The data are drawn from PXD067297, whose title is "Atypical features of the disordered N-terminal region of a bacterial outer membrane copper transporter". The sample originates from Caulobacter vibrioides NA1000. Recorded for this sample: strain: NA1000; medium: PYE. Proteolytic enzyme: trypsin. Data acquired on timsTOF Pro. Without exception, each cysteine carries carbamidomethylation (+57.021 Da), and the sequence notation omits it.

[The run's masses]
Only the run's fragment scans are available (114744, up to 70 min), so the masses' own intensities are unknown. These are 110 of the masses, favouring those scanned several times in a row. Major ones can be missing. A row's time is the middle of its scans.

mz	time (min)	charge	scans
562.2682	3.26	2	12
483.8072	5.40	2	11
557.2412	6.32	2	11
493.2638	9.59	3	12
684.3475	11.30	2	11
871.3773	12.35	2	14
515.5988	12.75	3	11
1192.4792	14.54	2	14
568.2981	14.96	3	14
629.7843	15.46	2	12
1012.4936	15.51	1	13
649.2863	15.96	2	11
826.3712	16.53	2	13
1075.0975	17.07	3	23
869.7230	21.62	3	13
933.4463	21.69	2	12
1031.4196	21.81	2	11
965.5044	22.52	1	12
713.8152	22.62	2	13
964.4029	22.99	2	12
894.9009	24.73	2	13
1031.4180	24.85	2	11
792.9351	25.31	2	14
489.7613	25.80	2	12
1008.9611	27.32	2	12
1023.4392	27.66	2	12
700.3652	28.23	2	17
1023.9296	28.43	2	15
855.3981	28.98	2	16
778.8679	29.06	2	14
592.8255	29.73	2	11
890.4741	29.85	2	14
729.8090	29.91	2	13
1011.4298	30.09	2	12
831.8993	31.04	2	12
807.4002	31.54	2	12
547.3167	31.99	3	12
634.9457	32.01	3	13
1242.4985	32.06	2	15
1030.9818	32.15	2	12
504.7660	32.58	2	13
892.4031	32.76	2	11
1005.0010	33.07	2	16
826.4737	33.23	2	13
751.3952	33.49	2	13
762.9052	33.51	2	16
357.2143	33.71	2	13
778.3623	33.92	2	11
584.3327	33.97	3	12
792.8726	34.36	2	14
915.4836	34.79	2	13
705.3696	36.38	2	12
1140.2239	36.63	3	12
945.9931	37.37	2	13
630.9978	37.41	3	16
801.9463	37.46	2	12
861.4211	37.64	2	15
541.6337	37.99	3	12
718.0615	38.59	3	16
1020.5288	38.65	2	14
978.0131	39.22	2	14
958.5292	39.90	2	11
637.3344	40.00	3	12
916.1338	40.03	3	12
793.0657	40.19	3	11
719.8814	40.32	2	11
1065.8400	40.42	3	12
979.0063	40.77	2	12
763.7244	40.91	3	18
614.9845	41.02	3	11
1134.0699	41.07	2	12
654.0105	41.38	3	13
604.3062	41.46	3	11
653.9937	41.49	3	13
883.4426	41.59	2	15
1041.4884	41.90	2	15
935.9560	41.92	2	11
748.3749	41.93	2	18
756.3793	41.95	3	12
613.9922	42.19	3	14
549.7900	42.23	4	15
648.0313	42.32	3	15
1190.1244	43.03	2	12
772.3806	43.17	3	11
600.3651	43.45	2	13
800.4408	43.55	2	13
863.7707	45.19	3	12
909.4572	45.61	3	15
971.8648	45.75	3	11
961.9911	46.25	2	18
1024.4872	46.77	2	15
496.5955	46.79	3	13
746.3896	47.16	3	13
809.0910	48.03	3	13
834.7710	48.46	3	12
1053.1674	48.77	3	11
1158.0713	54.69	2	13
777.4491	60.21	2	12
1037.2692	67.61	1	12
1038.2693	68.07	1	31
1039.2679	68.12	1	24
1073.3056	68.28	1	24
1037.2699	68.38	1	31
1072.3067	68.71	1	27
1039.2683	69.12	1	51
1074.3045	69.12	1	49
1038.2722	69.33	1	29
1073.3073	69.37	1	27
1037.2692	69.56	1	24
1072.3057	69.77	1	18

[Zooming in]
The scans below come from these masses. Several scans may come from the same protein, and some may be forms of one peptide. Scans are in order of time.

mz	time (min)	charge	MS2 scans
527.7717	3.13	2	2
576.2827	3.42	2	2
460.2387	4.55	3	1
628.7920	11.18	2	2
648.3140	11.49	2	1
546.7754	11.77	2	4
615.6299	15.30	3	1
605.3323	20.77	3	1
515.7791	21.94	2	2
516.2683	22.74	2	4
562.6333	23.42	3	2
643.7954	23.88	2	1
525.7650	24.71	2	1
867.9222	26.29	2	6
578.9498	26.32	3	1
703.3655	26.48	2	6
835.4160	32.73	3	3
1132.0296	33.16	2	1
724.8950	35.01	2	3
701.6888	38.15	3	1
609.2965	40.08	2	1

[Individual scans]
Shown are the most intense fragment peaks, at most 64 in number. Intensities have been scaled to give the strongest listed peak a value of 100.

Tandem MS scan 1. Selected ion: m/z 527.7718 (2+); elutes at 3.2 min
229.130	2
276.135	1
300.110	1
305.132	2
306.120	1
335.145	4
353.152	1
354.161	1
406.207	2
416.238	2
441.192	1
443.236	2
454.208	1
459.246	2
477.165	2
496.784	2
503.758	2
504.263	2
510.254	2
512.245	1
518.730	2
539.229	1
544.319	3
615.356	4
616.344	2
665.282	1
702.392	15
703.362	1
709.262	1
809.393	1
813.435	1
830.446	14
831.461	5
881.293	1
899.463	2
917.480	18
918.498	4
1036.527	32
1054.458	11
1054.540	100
Proposed peptide: HSQSAQAVAR 0.99
Protein: L-methionine gamma-lyase (CCNA_03271, A0A0H3CCV9)
Labelled peaks: 229.13 -> y_2-NH3, 335.15 -> b_3-H2O, 353.15 -> b_3, 459.25 -> y_9++, 544.32 -> y_5, 615.36 -> y_6, 702.39 -> y_7, 809.39 -> b_8, 813.44 -> y_8-NH3, 830.45 -> y_8, 899.46 -> y_9-H2O, 917.48 -> y_9, 1054.54 -> p

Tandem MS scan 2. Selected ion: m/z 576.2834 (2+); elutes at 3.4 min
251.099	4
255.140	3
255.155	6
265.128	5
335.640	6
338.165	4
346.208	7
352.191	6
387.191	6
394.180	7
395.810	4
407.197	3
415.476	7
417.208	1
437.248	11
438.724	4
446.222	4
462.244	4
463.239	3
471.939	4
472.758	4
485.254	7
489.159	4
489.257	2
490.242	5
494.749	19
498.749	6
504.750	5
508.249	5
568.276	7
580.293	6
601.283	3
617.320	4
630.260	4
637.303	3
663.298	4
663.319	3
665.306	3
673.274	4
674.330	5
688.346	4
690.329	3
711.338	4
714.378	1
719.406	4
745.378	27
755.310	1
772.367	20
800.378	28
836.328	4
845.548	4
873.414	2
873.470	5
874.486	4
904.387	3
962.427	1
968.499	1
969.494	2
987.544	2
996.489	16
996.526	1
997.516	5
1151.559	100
Proposed peptide: YDKGAQHPVH 0.99
Protein: Protease II PtrB (ptrB, A0A0H3C724)
Labelled peaks: 251.10 -> a_2, 352.19 -> y_3, 407.20 -> b_3, 462.24 -> int QHPV, 489.26 -> y_4, 490.24 -> b_9-NH3++, 494.75 -> y_9++, 498.75 -> b_9++, 617.32 -> y_5, 663.32 -> b_6, 688.35 -> y_6, 745.38 -> y_7, 800.38 -> b_7, 873.47 -> y_8, 968.50 -> a_9, 969.49 -> a_9 M+1, 996.49 -> b_9, 1151.56 -> p

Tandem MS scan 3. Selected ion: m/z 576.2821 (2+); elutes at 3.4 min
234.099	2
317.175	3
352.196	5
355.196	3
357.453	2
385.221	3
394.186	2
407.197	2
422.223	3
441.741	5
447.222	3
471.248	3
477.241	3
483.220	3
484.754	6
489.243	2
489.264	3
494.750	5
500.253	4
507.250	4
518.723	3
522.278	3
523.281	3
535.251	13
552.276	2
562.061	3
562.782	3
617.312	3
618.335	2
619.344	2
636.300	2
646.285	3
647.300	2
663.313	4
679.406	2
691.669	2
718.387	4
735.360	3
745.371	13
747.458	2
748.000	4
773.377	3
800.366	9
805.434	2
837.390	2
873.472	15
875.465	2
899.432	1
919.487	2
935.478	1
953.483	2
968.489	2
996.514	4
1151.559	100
Same precursor as scan 2 and at about the same time. The peaks in common include that scan's b_6, b_7, y_3, y_4, y_5, y_7, y_8 and y_9++.
Proposed peptide: YDKGAQHPVH 0.99
Protein: Protease II PtrB (ptrB, A0A0H3C724)
Labelled peaks: 352.20 -> y_3, 385.22 -> int KGAQ, 394.19 -> int GAQH, 407.20 -> b_3, 471.25 -> y_4-H2O, 489.26 -> y_4, 494.75 -> y_9++, 535.25 -> b_5, 617.31 -> y_5, 646.29 -> b_6-NH3, 663.31 -> b_6, 745.37 -> y_7, 800.37 -> b_7, 873.47 -> y_8, 1151.56 -> p

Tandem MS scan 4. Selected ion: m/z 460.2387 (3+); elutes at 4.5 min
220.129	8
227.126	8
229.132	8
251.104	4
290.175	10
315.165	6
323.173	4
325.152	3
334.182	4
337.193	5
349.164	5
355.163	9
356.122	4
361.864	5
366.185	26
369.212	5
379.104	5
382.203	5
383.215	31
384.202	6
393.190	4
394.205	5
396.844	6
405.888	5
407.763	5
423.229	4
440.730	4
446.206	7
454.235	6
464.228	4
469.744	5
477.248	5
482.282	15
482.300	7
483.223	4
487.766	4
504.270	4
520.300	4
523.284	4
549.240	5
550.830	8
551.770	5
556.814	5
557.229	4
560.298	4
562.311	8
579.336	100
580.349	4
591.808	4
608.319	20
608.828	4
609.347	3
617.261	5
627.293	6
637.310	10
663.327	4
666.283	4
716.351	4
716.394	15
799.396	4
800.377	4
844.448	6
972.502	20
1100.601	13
Against scan 2, the neutral mass is about 227.14 Da heavier. Recurring here: scan 2's b_7. Moved by the same mass: scan 2's y_3 to 579.34 (y_5 here), y_4 to 716.39 (y_6 here), y_5 to 844.45 (y_7 here), y_7 to 972.50 (y_9 here), y_8 to 1100.60 (y_10 here).
Proposed peptide: YDKGAQHPVHAR 0.99
Protein: Protease II PtrB (ptrB, A0A0H3C724)
Labelled peaks: 229.13 -> y_2-NH3, 251.10 -> a_2, 290.18 -> y_5++, 366.19 -> y_3-NH3, 383.22 -> y_3, 446.21 -> b_4-H2O, 454.24 -> p-H2O+++, 482.28 -> y_4, 562.31 -> y_5-NH3, 579.34 -> y_5, 608.32 -> y_11++, 716.39 -> y_6, 800.38 -> b_7, 844.45 -> y_7, 972.50 -> y_9, 1100.60 -> y_10

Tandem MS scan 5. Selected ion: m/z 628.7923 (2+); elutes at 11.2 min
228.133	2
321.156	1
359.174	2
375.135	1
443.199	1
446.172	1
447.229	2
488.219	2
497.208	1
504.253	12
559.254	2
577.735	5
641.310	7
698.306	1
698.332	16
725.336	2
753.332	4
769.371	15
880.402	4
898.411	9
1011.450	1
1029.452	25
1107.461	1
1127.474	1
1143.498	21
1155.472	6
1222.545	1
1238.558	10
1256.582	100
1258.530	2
Proposed peptide: INMEAGHGGASGR 0.99
Protein: Protease II PtrB (ptrB, A0A0H3C724)
Labelled peaks: 228.13 -> b_2, 321.16 -> y_7++, 359.17 -> b_3, 375.14 -> int NME, 446.17 -> int NMEA, 447.23 -> y_5, 488.22 -> b_4, 504.25 -> y_6, 559.25 -> b_5, 641.31 -> y_7, 698.33 -> y_8, 725.34 -> a_7, 753.33 -> b_7, 769.37 -> y_9, 880.40 -> y_10-H2O, 898.41 -> y_10, 1011.45 -> y_11-H2O, 1029.45 -> y_11, 1143.50 -> y_12, 1256.58 -> p

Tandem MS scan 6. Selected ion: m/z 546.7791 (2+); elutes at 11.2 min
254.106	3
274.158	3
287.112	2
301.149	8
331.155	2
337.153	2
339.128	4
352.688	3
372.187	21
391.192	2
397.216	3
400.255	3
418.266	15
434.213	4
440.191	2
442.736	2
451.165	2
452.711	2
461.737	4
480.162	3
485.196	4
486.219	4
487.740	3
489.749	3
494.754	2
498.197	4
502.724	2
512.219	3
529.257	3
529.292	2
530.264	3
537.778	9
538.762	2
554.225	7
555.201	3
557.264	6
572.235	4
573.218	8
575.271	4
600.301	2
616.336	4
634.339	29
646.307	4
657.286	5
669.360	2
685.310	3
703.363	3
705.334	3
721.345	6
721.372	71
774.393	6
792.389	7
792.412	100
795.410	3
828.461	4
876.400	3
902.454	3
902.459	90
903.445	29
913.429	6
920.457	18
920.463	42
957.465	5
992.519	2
Proposed peptide: TAQASSESLAK 0.99
Protein: K(+)-insensitive pyrophosphate-energized proton pump (hppA, Q9A8J0)
Labelled peaks: 274.16 -> y_5++, 301.15 -> b_3, 372.19 -> b_4, 400.26 -> y_4-H2O, 418.27 -> y_4, 487.74 -> y_10-NH3++, 529.29 -> y_5-H2O, 537.78 -> p-H2O++, 616.34 -> y_6-H2O, 634.34 -> y_6, 657.29 -> b_7-H2O, 703.36 -> y_7-H2O, 721.37 -> y_7, 774.39 -> y_8-H2O, 792.41 -> y_8, 902.46 -> y_9-H2O, 903.45 -> y_9-NH3, 920.46 -> y_9

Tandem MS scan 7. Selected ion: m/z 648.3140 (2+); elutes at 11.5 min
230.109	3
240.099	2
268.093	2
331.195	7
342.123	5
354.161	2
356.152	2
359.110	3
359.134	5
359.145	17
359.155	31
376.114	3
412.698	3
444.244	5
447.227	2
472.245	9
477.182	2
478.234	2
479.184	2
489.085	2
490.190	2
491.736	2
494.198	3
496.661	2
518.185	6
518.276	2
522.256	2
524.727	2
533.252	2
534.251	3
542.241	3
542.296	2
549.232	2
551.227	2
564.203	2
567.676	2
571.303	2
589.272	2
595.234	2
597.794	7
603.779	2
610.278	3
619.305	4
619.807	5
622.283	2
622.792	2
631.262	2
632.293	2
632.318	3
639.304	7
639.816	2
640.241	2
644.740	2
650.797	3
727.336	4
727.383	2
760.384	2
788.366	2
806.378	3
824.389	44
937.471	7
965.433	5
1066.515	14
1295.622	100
Proposed peptide: TQEIPSGHDPSK 0.99
Protein: Protease II PtrB (ptrB, A0A0H3C724)
Labelled peaks: 230.11 -> b_2, 331.20 -> y_3, 359.16 -> b_3, 412.70 -> y_8++, 444.24 -> a_4, 472.25 -> b_4, 494.20 -> int PSGHD, 589.27 -> y_11-NH3++, 597.79 -> y_11++, 639.30 -> p-H2O++, 727.34 -> y_7, 806.38 -> y_8-H2O, 824.39 -> y_8, 937.47 -> y_9, 965.43 -> b_9, 1066.52 -> y_10, 1295.62 -> p

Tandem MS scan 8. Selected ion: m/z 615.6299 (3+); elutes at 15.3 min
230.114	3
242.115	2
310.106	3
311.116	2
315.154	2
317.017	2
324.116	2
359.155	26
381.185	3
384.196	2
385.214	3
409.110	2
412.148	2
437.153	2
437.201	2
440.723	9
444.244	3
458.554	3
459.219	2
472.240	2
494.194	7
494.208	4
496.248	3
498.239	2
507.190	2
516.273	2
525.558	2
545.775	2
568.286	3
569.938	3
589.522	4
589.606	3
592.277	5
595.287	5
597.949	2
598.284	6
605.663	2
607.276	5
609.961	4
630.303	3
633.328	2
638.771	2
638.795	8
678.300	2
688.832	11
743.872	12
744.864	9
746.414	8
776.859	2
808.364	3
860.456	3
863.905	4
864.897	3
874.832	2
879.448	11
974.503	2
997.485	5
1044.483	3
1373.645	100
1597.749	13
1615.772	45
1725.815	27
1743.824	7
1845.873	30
Compared with scan 7, this peptide measures about 549.25 Da heavier. Recurring here: scan 7's b_2, b_3 and b_4. Moved by the same mass: that scan's y_8 to 1373.65 (y_12 here), y_10 to 1615.77 (y_14 here).
Proposed peptide: TQEIPSGHDPSKYETR 0.99
Protein: Protease II PtrB (ptrB, A0A0H3C724)
Labelled peaks: 230.11 -> b_2, 242.12 -> int PSG, 359.16 -> b_3, 440.72 -> y_7++, 444.24 -> a_4, 472.24 -> b_4, 496.25 -> y_13+++, 498.24 -> y_8++, 595.29 -> y_10++, 609.96 -> p-NH3+++, 630.30 -> b_12-H2O++, 638.80 -> y_11++, 743.87 -> y_13++, 776.86 -> b_14-NH3++, 863.91 -> y_15-NH3++, 1044.48 -> b_10-H2O, 1373.65 -> y_12, 1597.75 -> y_14-H2O, 1615.77 -> y_14, 1725.82 -> y_15-H2O, 1743.82 -> y_15

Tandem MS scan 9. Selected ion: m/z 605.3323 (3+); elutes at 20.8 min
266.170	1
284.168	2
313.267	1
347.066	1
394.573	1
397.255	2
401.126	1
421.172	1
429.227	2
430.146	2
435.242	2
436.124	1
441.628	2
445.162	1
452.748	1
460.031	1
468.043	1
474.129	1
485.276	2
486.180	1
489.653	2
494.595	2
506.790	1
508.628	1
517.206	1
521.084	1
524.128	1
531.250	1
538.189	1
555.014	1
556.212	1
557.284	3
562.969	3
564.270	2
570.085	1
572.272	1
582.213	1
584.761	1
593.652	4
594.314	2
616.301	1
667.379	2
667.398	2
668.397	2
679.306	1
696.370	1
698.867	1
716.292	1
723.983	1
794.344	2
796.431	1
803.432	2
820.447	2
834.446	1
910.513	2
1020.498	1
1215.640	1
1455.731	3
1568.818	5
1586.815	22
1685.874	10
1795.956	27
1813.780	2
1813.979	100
Proposed peptide: KVIEEGFTDKNGVLHK 0.99
Protein: K(+)-insensitive pyrophosphate-energized proton pump (hppA, Q9A8J0)
Labelled peaks: 284.17 -> y_2, 397.26 -> y_3, 421.17 -> int GFTD, 452.75 -> b_8++, 667.40 -> y_6, 803.43 -> b_7, 834.45 -> b_15++, 910.51 -> y_8, 1215.64 -> y_11, 1455.73 -> y_13-H2O, 1568.82 -> y_14-H2O, 1586.82 -> y_14, 1685.87 -> y_15, 1813.98 -> p

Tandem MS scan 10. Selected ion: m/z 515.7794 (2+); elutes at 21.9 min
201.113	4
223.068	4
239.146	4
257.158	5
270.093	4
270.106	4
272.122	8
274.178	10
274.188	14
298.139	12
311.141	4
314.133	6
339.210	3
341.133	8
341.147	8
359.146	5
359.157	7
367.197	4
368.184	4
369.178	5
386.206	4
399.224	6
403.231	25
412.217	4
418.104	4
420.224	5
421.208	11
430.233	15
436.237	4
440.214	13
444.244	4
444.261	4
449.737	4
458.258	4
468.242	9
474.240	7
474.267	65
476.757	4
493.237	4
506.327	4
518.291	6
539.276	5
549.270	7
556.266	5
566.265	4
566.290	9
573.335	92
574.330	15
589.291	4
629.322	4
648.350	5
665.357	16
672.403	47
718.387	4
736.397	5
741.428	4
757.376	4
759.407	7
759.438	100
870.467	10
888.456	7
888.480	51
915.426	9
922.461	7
Proposed peptide: AAESVVAEVR 0.99
Protein: K(+)-insensitive pyrophosphate-energized proton pump (hppA, Q9A8J0)
Labelled peaks: 257.16 -> y_2-NH3, 272.12 -> b_3, 274.19 -> y_2, 341.15 -> b_4-H2O, 359.16 -> b_4, 386.21 -> y_3-NH3, 399.22 -> int VVAE, 403.23 -> y_3, 440.21 -> b_5-H2O, 474.27 -> y_4, 573.34 -> y_5, 672.40 -> y_6, 741.43 -> y_7-H2O, 757.38 -> b_8, 759.44 -> y_7, 870.47 -> y_8-H2O, 888.48 -> y_8

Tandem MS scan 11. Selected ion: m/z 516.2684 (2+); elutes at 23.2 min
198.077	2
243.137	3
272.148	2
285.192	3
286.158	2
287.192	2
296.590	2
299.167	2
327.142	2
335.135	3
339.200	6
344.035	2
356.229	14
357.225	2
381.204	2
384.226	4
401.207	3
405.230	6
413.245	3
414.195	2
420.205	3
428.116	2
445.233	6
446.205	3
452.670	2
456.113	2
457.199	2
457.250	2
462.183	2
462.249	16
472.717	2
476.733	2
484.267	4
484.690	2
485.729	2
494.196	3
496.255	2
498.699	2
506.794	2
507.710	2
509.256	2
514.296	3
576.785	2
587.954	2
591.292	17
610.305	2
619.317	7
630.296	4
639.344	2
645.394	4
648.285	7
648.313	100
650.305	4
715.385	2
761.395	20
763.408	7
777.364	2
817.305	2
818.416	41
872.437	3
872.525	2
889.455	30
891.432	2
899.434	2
Proposed peptide: AAAGIGEGMVR 0.99
Protein: L-methionine gamma-lyase (CCNA_03271, A0A0H3CCV9)
Labelled peaks: 356.23 -> a_5, 381.20 -> y_7++, 384.23 -> b_5, 401.21 -> y_8-NH3++, 405.23 -> y_3, 445.23 -> y_9++, 462.25 -> y_4, 591.29 -> y_5, 630.30 -> y_6-H2O, 648.31 -> y_6, 761.40 -> y_7, 818.42 -> y_8, 872.44 -> y_9-NH3, 889.46 -> y_9

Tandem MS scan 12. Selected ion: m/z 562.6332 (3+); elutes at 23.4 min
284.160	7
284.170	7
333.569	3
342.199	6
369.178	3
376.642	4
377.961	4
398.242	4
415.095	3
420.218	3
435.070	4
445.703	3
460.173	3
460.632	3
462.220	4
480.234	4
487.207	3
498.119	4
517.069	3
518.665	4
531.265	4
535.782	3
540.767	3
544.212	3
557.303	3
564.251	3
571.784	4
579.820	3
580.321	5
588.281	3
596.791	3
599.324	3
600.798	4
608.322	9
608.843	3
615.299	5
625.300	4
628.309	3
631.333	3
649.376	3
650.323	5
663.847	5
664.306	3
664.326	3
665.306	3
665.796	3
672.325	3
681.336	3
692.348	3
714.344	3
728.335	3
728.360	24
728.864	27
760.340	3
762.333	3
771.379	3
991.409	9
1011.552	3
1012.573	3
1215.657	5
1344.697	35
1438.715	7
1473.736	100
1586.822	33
Compared with scan 9, the neutral mass is about 128.10 Da lighter. The peaks in common include scan 9's y_2, y_11 and y_14.
Proposed peptide: VIEEGFTDKNGVLHK 0.99
Protein: K(+)-insensitive pyrophosphate-energized proton pump (hppA, Q9A8J0)
Labelled peaks: 284.17 -> y_2, 342.20 -> b_3, 398.24 -> y_7++, 579.82 -> y_10++, 599.32 -> y_11-H2O++, 608.32 -> y_11++, 663.85 -> y_12-H2O++, 664.33 -> y_12-NH3++, 728.36 -> y_13-H2O++, 728.86 -> y_13-NH3++, 1011.55 -> y_9, 1215.66 -> y_11, 1344.70 -> y_12, 1473.74 -> y_13, 1586.82 -> y_14

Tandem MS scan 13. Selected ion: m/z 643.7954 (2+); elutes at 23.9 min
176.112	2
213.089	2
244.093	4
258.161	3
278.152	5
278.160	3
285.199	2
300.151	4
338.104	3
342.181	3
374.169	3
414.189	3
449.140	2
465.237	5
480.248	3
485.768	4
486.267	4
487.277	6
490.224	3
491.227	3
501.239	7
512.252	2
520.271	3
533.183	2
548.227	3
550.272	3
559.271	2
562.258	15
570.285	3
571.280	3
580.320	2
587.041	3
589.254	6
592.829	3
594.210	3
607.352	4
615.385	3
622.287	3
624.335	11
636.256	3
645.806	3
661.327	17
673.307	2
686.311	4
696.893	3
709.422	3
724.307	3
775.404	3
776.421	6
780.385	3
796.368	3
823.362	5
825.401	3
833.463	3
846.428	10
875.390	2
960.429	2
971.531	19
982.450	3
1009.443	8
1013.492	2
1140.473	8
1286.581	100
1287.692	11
Proposed peptide: TRTDDYAWMK 0.90
Protein: Protease II PtrB (ptrB, A0A0H3C724)
Labelled peaks: 258.16 -> b_2, 278.15 -> y_2, 342.18 -> b_3-NH3, 589.25 -> b_5, 823.36 -> b_7, 1009.44 -> b_8, 1140.47 -> b_9, 1286.58 -> p
Probably co-isolated: AGDAPVLVGDNTR (2+, m/z 642.83): 244.09 -> b_3, 562.26 -> y_5, 624.34 -> b_7, 661.33 -> y_6

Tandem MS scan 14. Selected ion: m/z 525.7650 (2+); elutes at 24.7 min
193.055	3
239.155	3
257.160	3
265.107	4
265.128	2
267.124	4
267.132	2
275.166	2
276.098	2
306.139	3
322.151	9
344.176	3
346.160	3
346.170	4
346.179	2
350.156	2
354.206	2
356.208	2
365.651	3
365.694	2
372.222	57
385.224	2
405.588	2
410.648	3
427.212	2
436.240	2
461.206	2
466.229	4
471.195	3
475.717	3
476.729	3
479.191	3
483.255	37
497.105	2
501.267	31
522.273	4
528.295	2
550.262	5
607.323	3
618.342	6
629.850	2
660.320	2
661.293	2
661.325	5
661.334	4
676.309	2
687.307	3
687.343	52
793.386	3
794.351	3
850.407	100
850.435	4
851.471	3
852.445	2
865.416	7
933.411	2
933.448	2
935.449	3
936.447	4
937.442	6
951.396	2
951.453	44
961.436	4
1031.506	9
Proposed peptide: VTYWEPQK 0.99
Protein: Protease II PtrB (ptrB, A0A0H3C724)
Labelled peaks: 257.16 -> y_2-H2O, 344.18 -> y_5++, 372.22 -> y_3, 479.19 -> int YWE, 483.26 -> y_4-H2O, 501.27 -> y_4, 522.27 -> a_4, 550.26 -> b_4, 661.29 -> b_5-H2O, 687.34 -> y_5, 850.41 -> y_6, 933.45 -> y_7-H2O, 951.45 -> y_7

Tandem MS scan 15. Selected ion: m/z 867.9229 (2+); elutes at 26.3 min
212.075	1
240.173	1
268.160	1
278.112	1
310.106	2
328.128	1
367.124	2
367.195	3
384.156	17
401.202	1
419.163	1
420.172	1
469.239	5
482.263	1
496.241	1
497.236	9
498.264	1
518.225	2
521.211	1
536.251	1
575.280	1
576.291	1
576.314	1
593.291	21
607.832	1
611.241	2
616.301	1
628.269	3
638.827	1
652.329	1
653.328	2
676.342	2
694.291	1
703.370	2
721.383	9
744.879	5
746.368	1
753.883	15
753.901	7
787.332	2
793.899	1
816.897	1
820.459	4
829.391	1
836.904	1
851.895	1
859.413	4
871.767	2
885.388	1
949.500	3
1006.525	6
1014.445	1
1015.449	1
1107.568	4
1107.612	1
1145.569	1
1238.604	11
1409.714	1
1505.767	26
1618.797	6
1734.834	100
Proposed peptide: DNPGIMTGEVKPEYGK 0.99
Protein: K(+)-insensitive pyrophosphate-energized proton pump (hppA, Q9A8J0)
Labelled peaks: 310.11 -> b_3-NH3, 367.12 -> b_4-NH3, 367.20 -> y_3, 384.16 -> b_4, 419.16 -> int MTGE, 469.24 -> a_5, 496.24 -> y_4, 497.24 -> b_5, 575.28 -> y_5-H2O, 593.29 -> y_5, 611.24 -> b_6-NH3, 628.27 -> b_6, 676.34 -> y_12++, 703.37 -> y_6-H2O, 721.38 -> y_6, 744.88 -> y_14-NH3++, 820.46 -> y_7, 859.41 -> p-NH3++, 949.50 -> y_8, 1006.53 -> y_9, 1014.45 -> b_10, 1015.45 -> b_10 M+1, 1107.57 -> y_10, 1238.60 -> y_11, 1505.77 -> y_14, 1734.83 -> p

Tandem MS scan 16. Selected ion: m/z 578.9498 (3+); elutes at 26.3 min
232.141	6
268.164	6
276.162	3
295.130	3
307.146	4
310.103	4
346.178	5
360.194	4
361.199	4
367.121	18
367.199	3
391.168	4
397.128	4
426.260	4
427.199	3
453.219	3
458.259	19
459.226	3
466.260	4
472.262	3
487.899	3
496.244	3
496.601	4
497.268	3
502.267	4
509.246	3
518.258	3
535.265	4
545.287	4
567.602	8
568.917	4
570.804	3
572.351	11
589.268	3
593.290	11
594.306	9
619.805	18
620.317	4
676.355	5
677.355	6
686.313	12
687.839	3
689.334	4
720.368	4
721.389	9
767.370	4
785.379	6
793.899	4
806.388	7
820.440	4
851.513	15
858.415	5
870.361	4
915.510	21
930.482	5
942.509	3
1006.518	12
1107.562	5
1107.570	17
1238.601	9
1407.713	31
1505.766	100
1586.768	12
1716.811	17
Same neutral mass as scan 15, at another charge and at about the same time. Shared peaks include that scan's y_5, y_6, y_7, y_9, y_10, y_11, y_12++ and y_14.
Proposed peptide: DNPGIMTGEVKPEYGK 0.99
Protein: K(+)-insensitive pyrophosphate-energized proton pump (hppA, Q9A8J0)
Labelled peaks: 268.16 -> int PGI, 310.10 -> b_3-NH3, 346.18 -> int IMT, 361.20 -> y_6++, 367.12 -> b_4-NH3, 367.20 -> y_3, 496.24 -> y_4, 545.29 -> y_10-H2O++, 593.29 -> y_5, 619.81 -> y_11++, 620.32 -> b_12++, 676.36 -> y_12++, 721.39 -> y_6, 820.44 -> y_7, 1006.52 -> y_9, 1107.57 -> y_10, 1238.60 -> y_11, 1505.77 -> y_14

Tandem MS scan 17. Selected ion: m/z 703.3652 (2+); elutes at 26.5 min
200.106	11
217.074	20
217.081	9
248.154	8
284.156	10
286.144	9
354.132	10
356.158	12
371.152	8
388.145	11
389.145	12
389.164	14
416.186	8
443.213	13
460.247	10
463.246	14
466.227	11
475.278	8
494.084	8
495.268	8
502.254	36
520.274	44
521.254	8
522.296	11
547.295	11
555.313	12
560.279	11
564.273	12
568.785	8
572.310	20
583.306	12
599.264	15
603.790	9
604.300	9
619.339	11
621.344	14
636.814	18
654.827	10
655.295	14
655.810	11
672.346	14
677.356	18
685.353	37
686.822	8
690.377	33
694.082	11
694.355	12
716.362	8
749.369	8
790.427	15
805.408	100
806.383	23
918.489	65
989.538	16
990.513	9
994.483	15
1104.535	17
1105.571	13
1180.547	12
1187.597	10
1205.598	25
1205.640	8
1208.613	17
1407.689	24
Proposed peptide: VTTDALDAVGNTTK 0.99
Protein: K(+)-insensitive pyrophosphate-energized proton pump (hppA, Q9A8J0)
Labelled peaks: 217.08 -> int TD, 284.16 -> b_3-H2O, 389.16 -> int TTDA, 463.25 -> y_4, 495.27 -> y_10++, 502.25 -> y_5-H2O, 520.27 -> y_5, 583.31 -> b_6-H2O, 619.34 -> y_6, 690.38 -> y_7, 694.36 -> p-H2O++, 805.41 -> y_8, 918.49 -> y_9, 989.54 -> y_10, 1104.54 -> y_11, 1187.60 -> y_12-H2O, 1205.60 -> y_12

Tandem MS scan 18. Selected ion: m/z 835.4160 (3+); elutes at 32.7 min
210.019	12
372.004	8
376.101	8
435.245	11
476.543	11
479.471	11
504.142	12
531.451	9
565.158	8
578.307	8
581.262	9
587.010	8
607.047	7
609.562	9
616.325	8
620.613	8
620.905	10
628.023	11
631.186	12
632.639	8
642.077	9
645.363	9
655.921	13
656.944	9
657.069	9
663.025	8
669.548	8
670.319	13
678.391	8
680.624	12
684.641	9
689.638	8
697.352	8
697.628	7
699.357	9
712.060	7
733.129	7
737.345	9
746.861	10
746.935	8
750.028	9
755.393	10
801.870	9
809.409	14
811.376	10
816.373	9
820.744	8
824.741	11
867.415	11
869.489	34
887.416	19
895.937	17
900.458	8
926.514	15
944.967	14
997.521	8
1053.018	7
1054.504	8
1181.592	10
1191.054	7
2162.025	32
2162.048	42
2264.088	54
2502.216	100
Proposed peptide: AAVTGDTVGDPYKDTSGPAVNPMIK 0.90
Protein: K(+)-insensitive pyrophosphate-energized proton pump (hppA, Q9A8J0)
Labelled peaks: 435.25 -> y_8++, 697.35 -> b_8-H2O, 737.35 -> b_15-H2O++, 809.41 -> y_15++, 869.49 -> y_8, 887.42 -> b_10, 926.51 -> y_9, 944.97 -> y_18++, 1053.02 -> y_20++, 1181.59 -> y_23++, 2162.05 -> y_21

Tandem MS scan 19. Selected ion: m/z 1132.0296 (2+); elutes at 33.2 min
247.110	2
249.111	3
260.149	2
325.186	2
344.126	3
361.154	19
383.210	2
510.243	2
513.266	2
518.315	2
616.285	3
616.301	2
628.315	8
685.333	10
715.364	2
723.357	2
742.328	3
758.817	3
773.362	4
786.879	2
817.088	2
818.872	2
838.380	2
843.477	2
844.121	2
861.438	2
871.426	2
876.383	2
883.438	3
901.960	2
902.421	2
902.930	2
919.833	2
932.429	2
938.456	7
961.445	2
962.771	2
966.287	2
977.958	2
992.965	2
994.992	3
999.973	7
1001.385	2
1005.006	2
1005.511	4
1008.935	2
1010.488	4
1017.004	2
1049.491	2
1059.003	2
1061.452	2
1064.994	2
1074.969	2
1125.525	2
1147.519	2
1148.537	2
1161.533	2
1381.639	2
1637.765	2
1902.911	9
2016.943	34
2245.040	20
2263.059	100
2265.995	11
Against scan 18, the neutral mass is about 241.18 Da lighter. Moved by the same mass, divided by the ion's charge: that scan's y_8 to 628.32 (y_6 here), y_9 to 685.33 (y_7 here), y_20++ to 932.43 (y_18++ here).
Proposed peptide: AAVTGDTVGDPYKDTSGPAVNPM 0.90
Protein: K(+)-insensitive pyrophosphate-energized proton pump (hppA, Q9A8J0)
Labelled peaks: 247.11 -> y_2, 325.19 -> b_4-H2O, 344.13 -> y_3-NH3, 361.15 -> y_3, 616.30 -> b_7, 628.32 -> y_6, 685.33 -> y_7, 715.36 -> b_8, 902.42 -> b_19++, 902.93 -> b_19++ M+1, 932.43 -> y_18++, 999.97 -> b_21-H2O++, 1147.52 -> b_12, 1902.91 -> b_20, 2016.94 -> b_21, 2263.06 -> p

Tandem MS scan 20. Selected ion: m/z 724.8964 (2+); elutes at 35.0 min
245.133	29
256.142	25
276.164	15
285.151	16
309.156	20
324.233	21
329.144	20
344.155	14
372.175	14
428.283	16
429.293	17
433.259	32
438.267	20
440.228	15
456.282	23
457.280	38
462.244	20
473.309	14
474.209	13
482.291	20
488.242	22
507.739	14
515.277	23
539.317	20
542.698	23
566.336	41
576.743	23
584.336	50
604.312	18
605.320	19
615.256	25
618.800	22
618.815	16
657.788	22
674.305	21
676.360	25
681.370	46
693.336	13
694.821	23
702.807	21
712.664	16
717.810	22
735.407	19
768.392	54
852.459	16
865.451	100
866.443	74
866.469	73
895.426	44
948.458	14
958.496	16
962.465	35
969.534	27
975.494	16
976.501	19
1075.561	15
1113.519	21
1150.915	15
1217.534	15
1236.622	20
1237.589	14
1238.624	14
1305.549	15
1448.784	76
Proposed peptide: no peptide assigned

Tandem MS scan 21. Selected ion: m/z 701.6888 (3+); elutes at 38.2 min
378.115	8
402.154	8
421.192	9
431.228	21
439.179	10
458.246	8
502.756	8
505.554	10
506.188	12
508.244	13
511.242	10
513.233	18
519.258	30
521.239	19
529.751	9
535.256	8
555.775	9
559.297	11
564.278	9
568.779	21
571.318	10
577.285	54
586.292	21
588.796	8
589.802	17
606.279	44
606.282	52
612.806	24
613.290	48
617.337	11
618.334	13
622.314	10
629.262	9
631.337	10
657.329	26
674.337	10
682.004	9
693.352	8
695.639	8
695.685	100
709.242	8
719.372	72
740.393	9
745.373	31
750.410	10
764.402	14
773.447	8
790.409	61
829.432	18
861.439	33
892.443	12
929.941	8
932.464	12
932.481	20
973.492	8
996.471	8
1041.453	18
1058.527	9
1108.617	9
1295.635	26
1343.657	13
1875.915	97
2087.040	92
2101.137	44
Proposed peptide: QVDMTRPETLAAAISDQTR 0.90
Protein: L-methionine gamma-lyase (CCNA_03271, A0A0H3CCV9)
Labelled peaks: 431.23 -> y_8++, 519.26 -> y_4, 521.24 -> b_9-NH3++, 529.75 -> b_9++, 577.29 -> b_10-H2O++, 586.29 -> b_10++, 606.28 -> y_5, 612.81 -> b_11-H2O++, 613.29 -> b_11-NH3++, 657.33 -> b_12++, 695.69 -> p-H2O+++, 719.37 -> y_6, 740.39 -> b_14-H2O++, 790.41 -> y_7, 861.44 -> y_8, 929.94 -> y_17-NH3++, 932.48 -> y_9, 1041.45 -> b_9-NH3, 1295.64 -> b_12-H2O, 1875.92 -> y_17

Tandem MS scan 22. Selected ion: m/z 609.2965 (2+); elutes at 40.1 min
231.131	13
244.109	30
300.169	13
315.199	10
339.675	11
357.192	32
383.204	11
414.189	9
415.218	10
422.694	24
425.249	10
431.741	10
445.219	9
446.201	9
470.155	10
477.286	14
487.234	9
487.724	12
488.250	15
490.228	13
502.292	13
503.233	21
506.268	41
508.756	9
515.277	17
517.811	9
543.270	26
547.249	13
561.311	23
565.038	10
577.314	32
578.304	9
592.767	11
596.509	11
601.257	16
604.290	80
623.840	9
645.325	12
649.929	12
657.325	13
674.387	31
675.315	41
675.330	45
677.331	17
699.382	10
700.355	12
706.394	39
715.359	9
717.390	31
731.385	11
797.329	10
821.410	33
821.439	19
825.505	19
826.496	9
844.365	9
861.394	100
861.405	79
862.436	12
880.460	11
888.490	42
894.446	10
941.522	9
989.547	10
Proposed peptide: GWIWATACPR 0.99
Protein: Protease II PtrB (ptrB, A0A0H3C724)
Labelled peaks: 244.11 -> b_2, 357.19 -> b_3, 422.69 -> y_7-NH3++, 503.23 -> y_4, 515.28 -> a_4, 543.27 -> b_4, 604.29 -> y_5, 657.33 -> y_6-H2O, 675.33 -> y_6, 715.36 -> b_6, 861.41 -> y_7

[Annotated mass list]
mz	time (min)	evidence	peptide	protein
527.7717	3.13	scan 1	HSQSAQAVAR	L-methionine gamma-lyase (A0A0H3CCV9)
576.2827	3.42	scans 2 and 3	YDKGAQHPVH	ptrB
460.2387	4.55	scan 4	YDKGAQHPVHAR	ptrB
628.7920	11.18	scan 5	INMEAGHGGASGR	ptrB
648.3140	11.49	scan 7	TQEIPSGHDPSK	ptrB
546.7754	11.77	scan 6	TAQASSESLAK	hppA
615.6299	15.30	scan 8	TQEIPSGHDPSKYETR	ptrB
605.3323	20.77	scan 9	KVIEEGFTDKNGVLHK	hppA
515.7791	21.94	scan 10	AAESVVAEVR	hppA
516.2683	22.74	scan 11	AAAGIGEGMVR	L-methionine gamma-lyase (A0A0H3CCV9)
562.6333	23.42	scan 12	VIEEGFTDKNGVLHK	hppA
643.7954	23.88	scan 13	TRTDDYAWMK	ptrB
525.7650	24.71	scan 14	VTYWEPQK	ptrB
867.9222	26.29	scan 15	DNPGIMTGEVKPEYGK	hppA
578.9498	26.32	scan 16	DNPGIMTGEVKPEYGK	hppA
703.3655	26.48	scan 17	VTTDALDAVGNTTK	hppA
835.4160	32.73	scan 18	AAVTGDTVGDPYKDTSGPAVNPMIK	hppA
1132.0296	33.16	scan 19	AAVTGDTVGDPYKDTSGPAVNPM	hppA
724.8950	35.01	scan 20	not assigned	-
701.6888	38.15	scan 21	QVDMTRPETLAAAISDQTR	L-methionine gamma-lyase (A0A0H3CCV9)
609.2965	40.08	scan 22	GWIWATACPR	ptrB

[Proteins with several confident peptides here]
- Scans 1, 11 and 21: 3 peptides of L-methionine gamma-lyase (CCNA_03271, A0A0H3CCV9). These scans cover residues 132-150, 267-276 and 363-373 of its 401 residues.
- Scans 2, 3, 4, 5, 7, 8, 13, 14 and 22: 8 peptides of Protease II PtrB (ptrB, A0A0H3C724). These scans cover residues 56-65, 136-147, 448-463, 520-529, 667-674 and 693-705 of its 730 residues.
- Scans 6, 9, 10, 12, 15, 16, 17, 18 and 19: 8 peptides of K(+)-insensitive pyrophosphate-energized proton pump (hppA, Q9A8J0). These scans cover residues 107-117, 453-466, 545-554, 559-574, 648-663 and 671-695 of its 712 residues.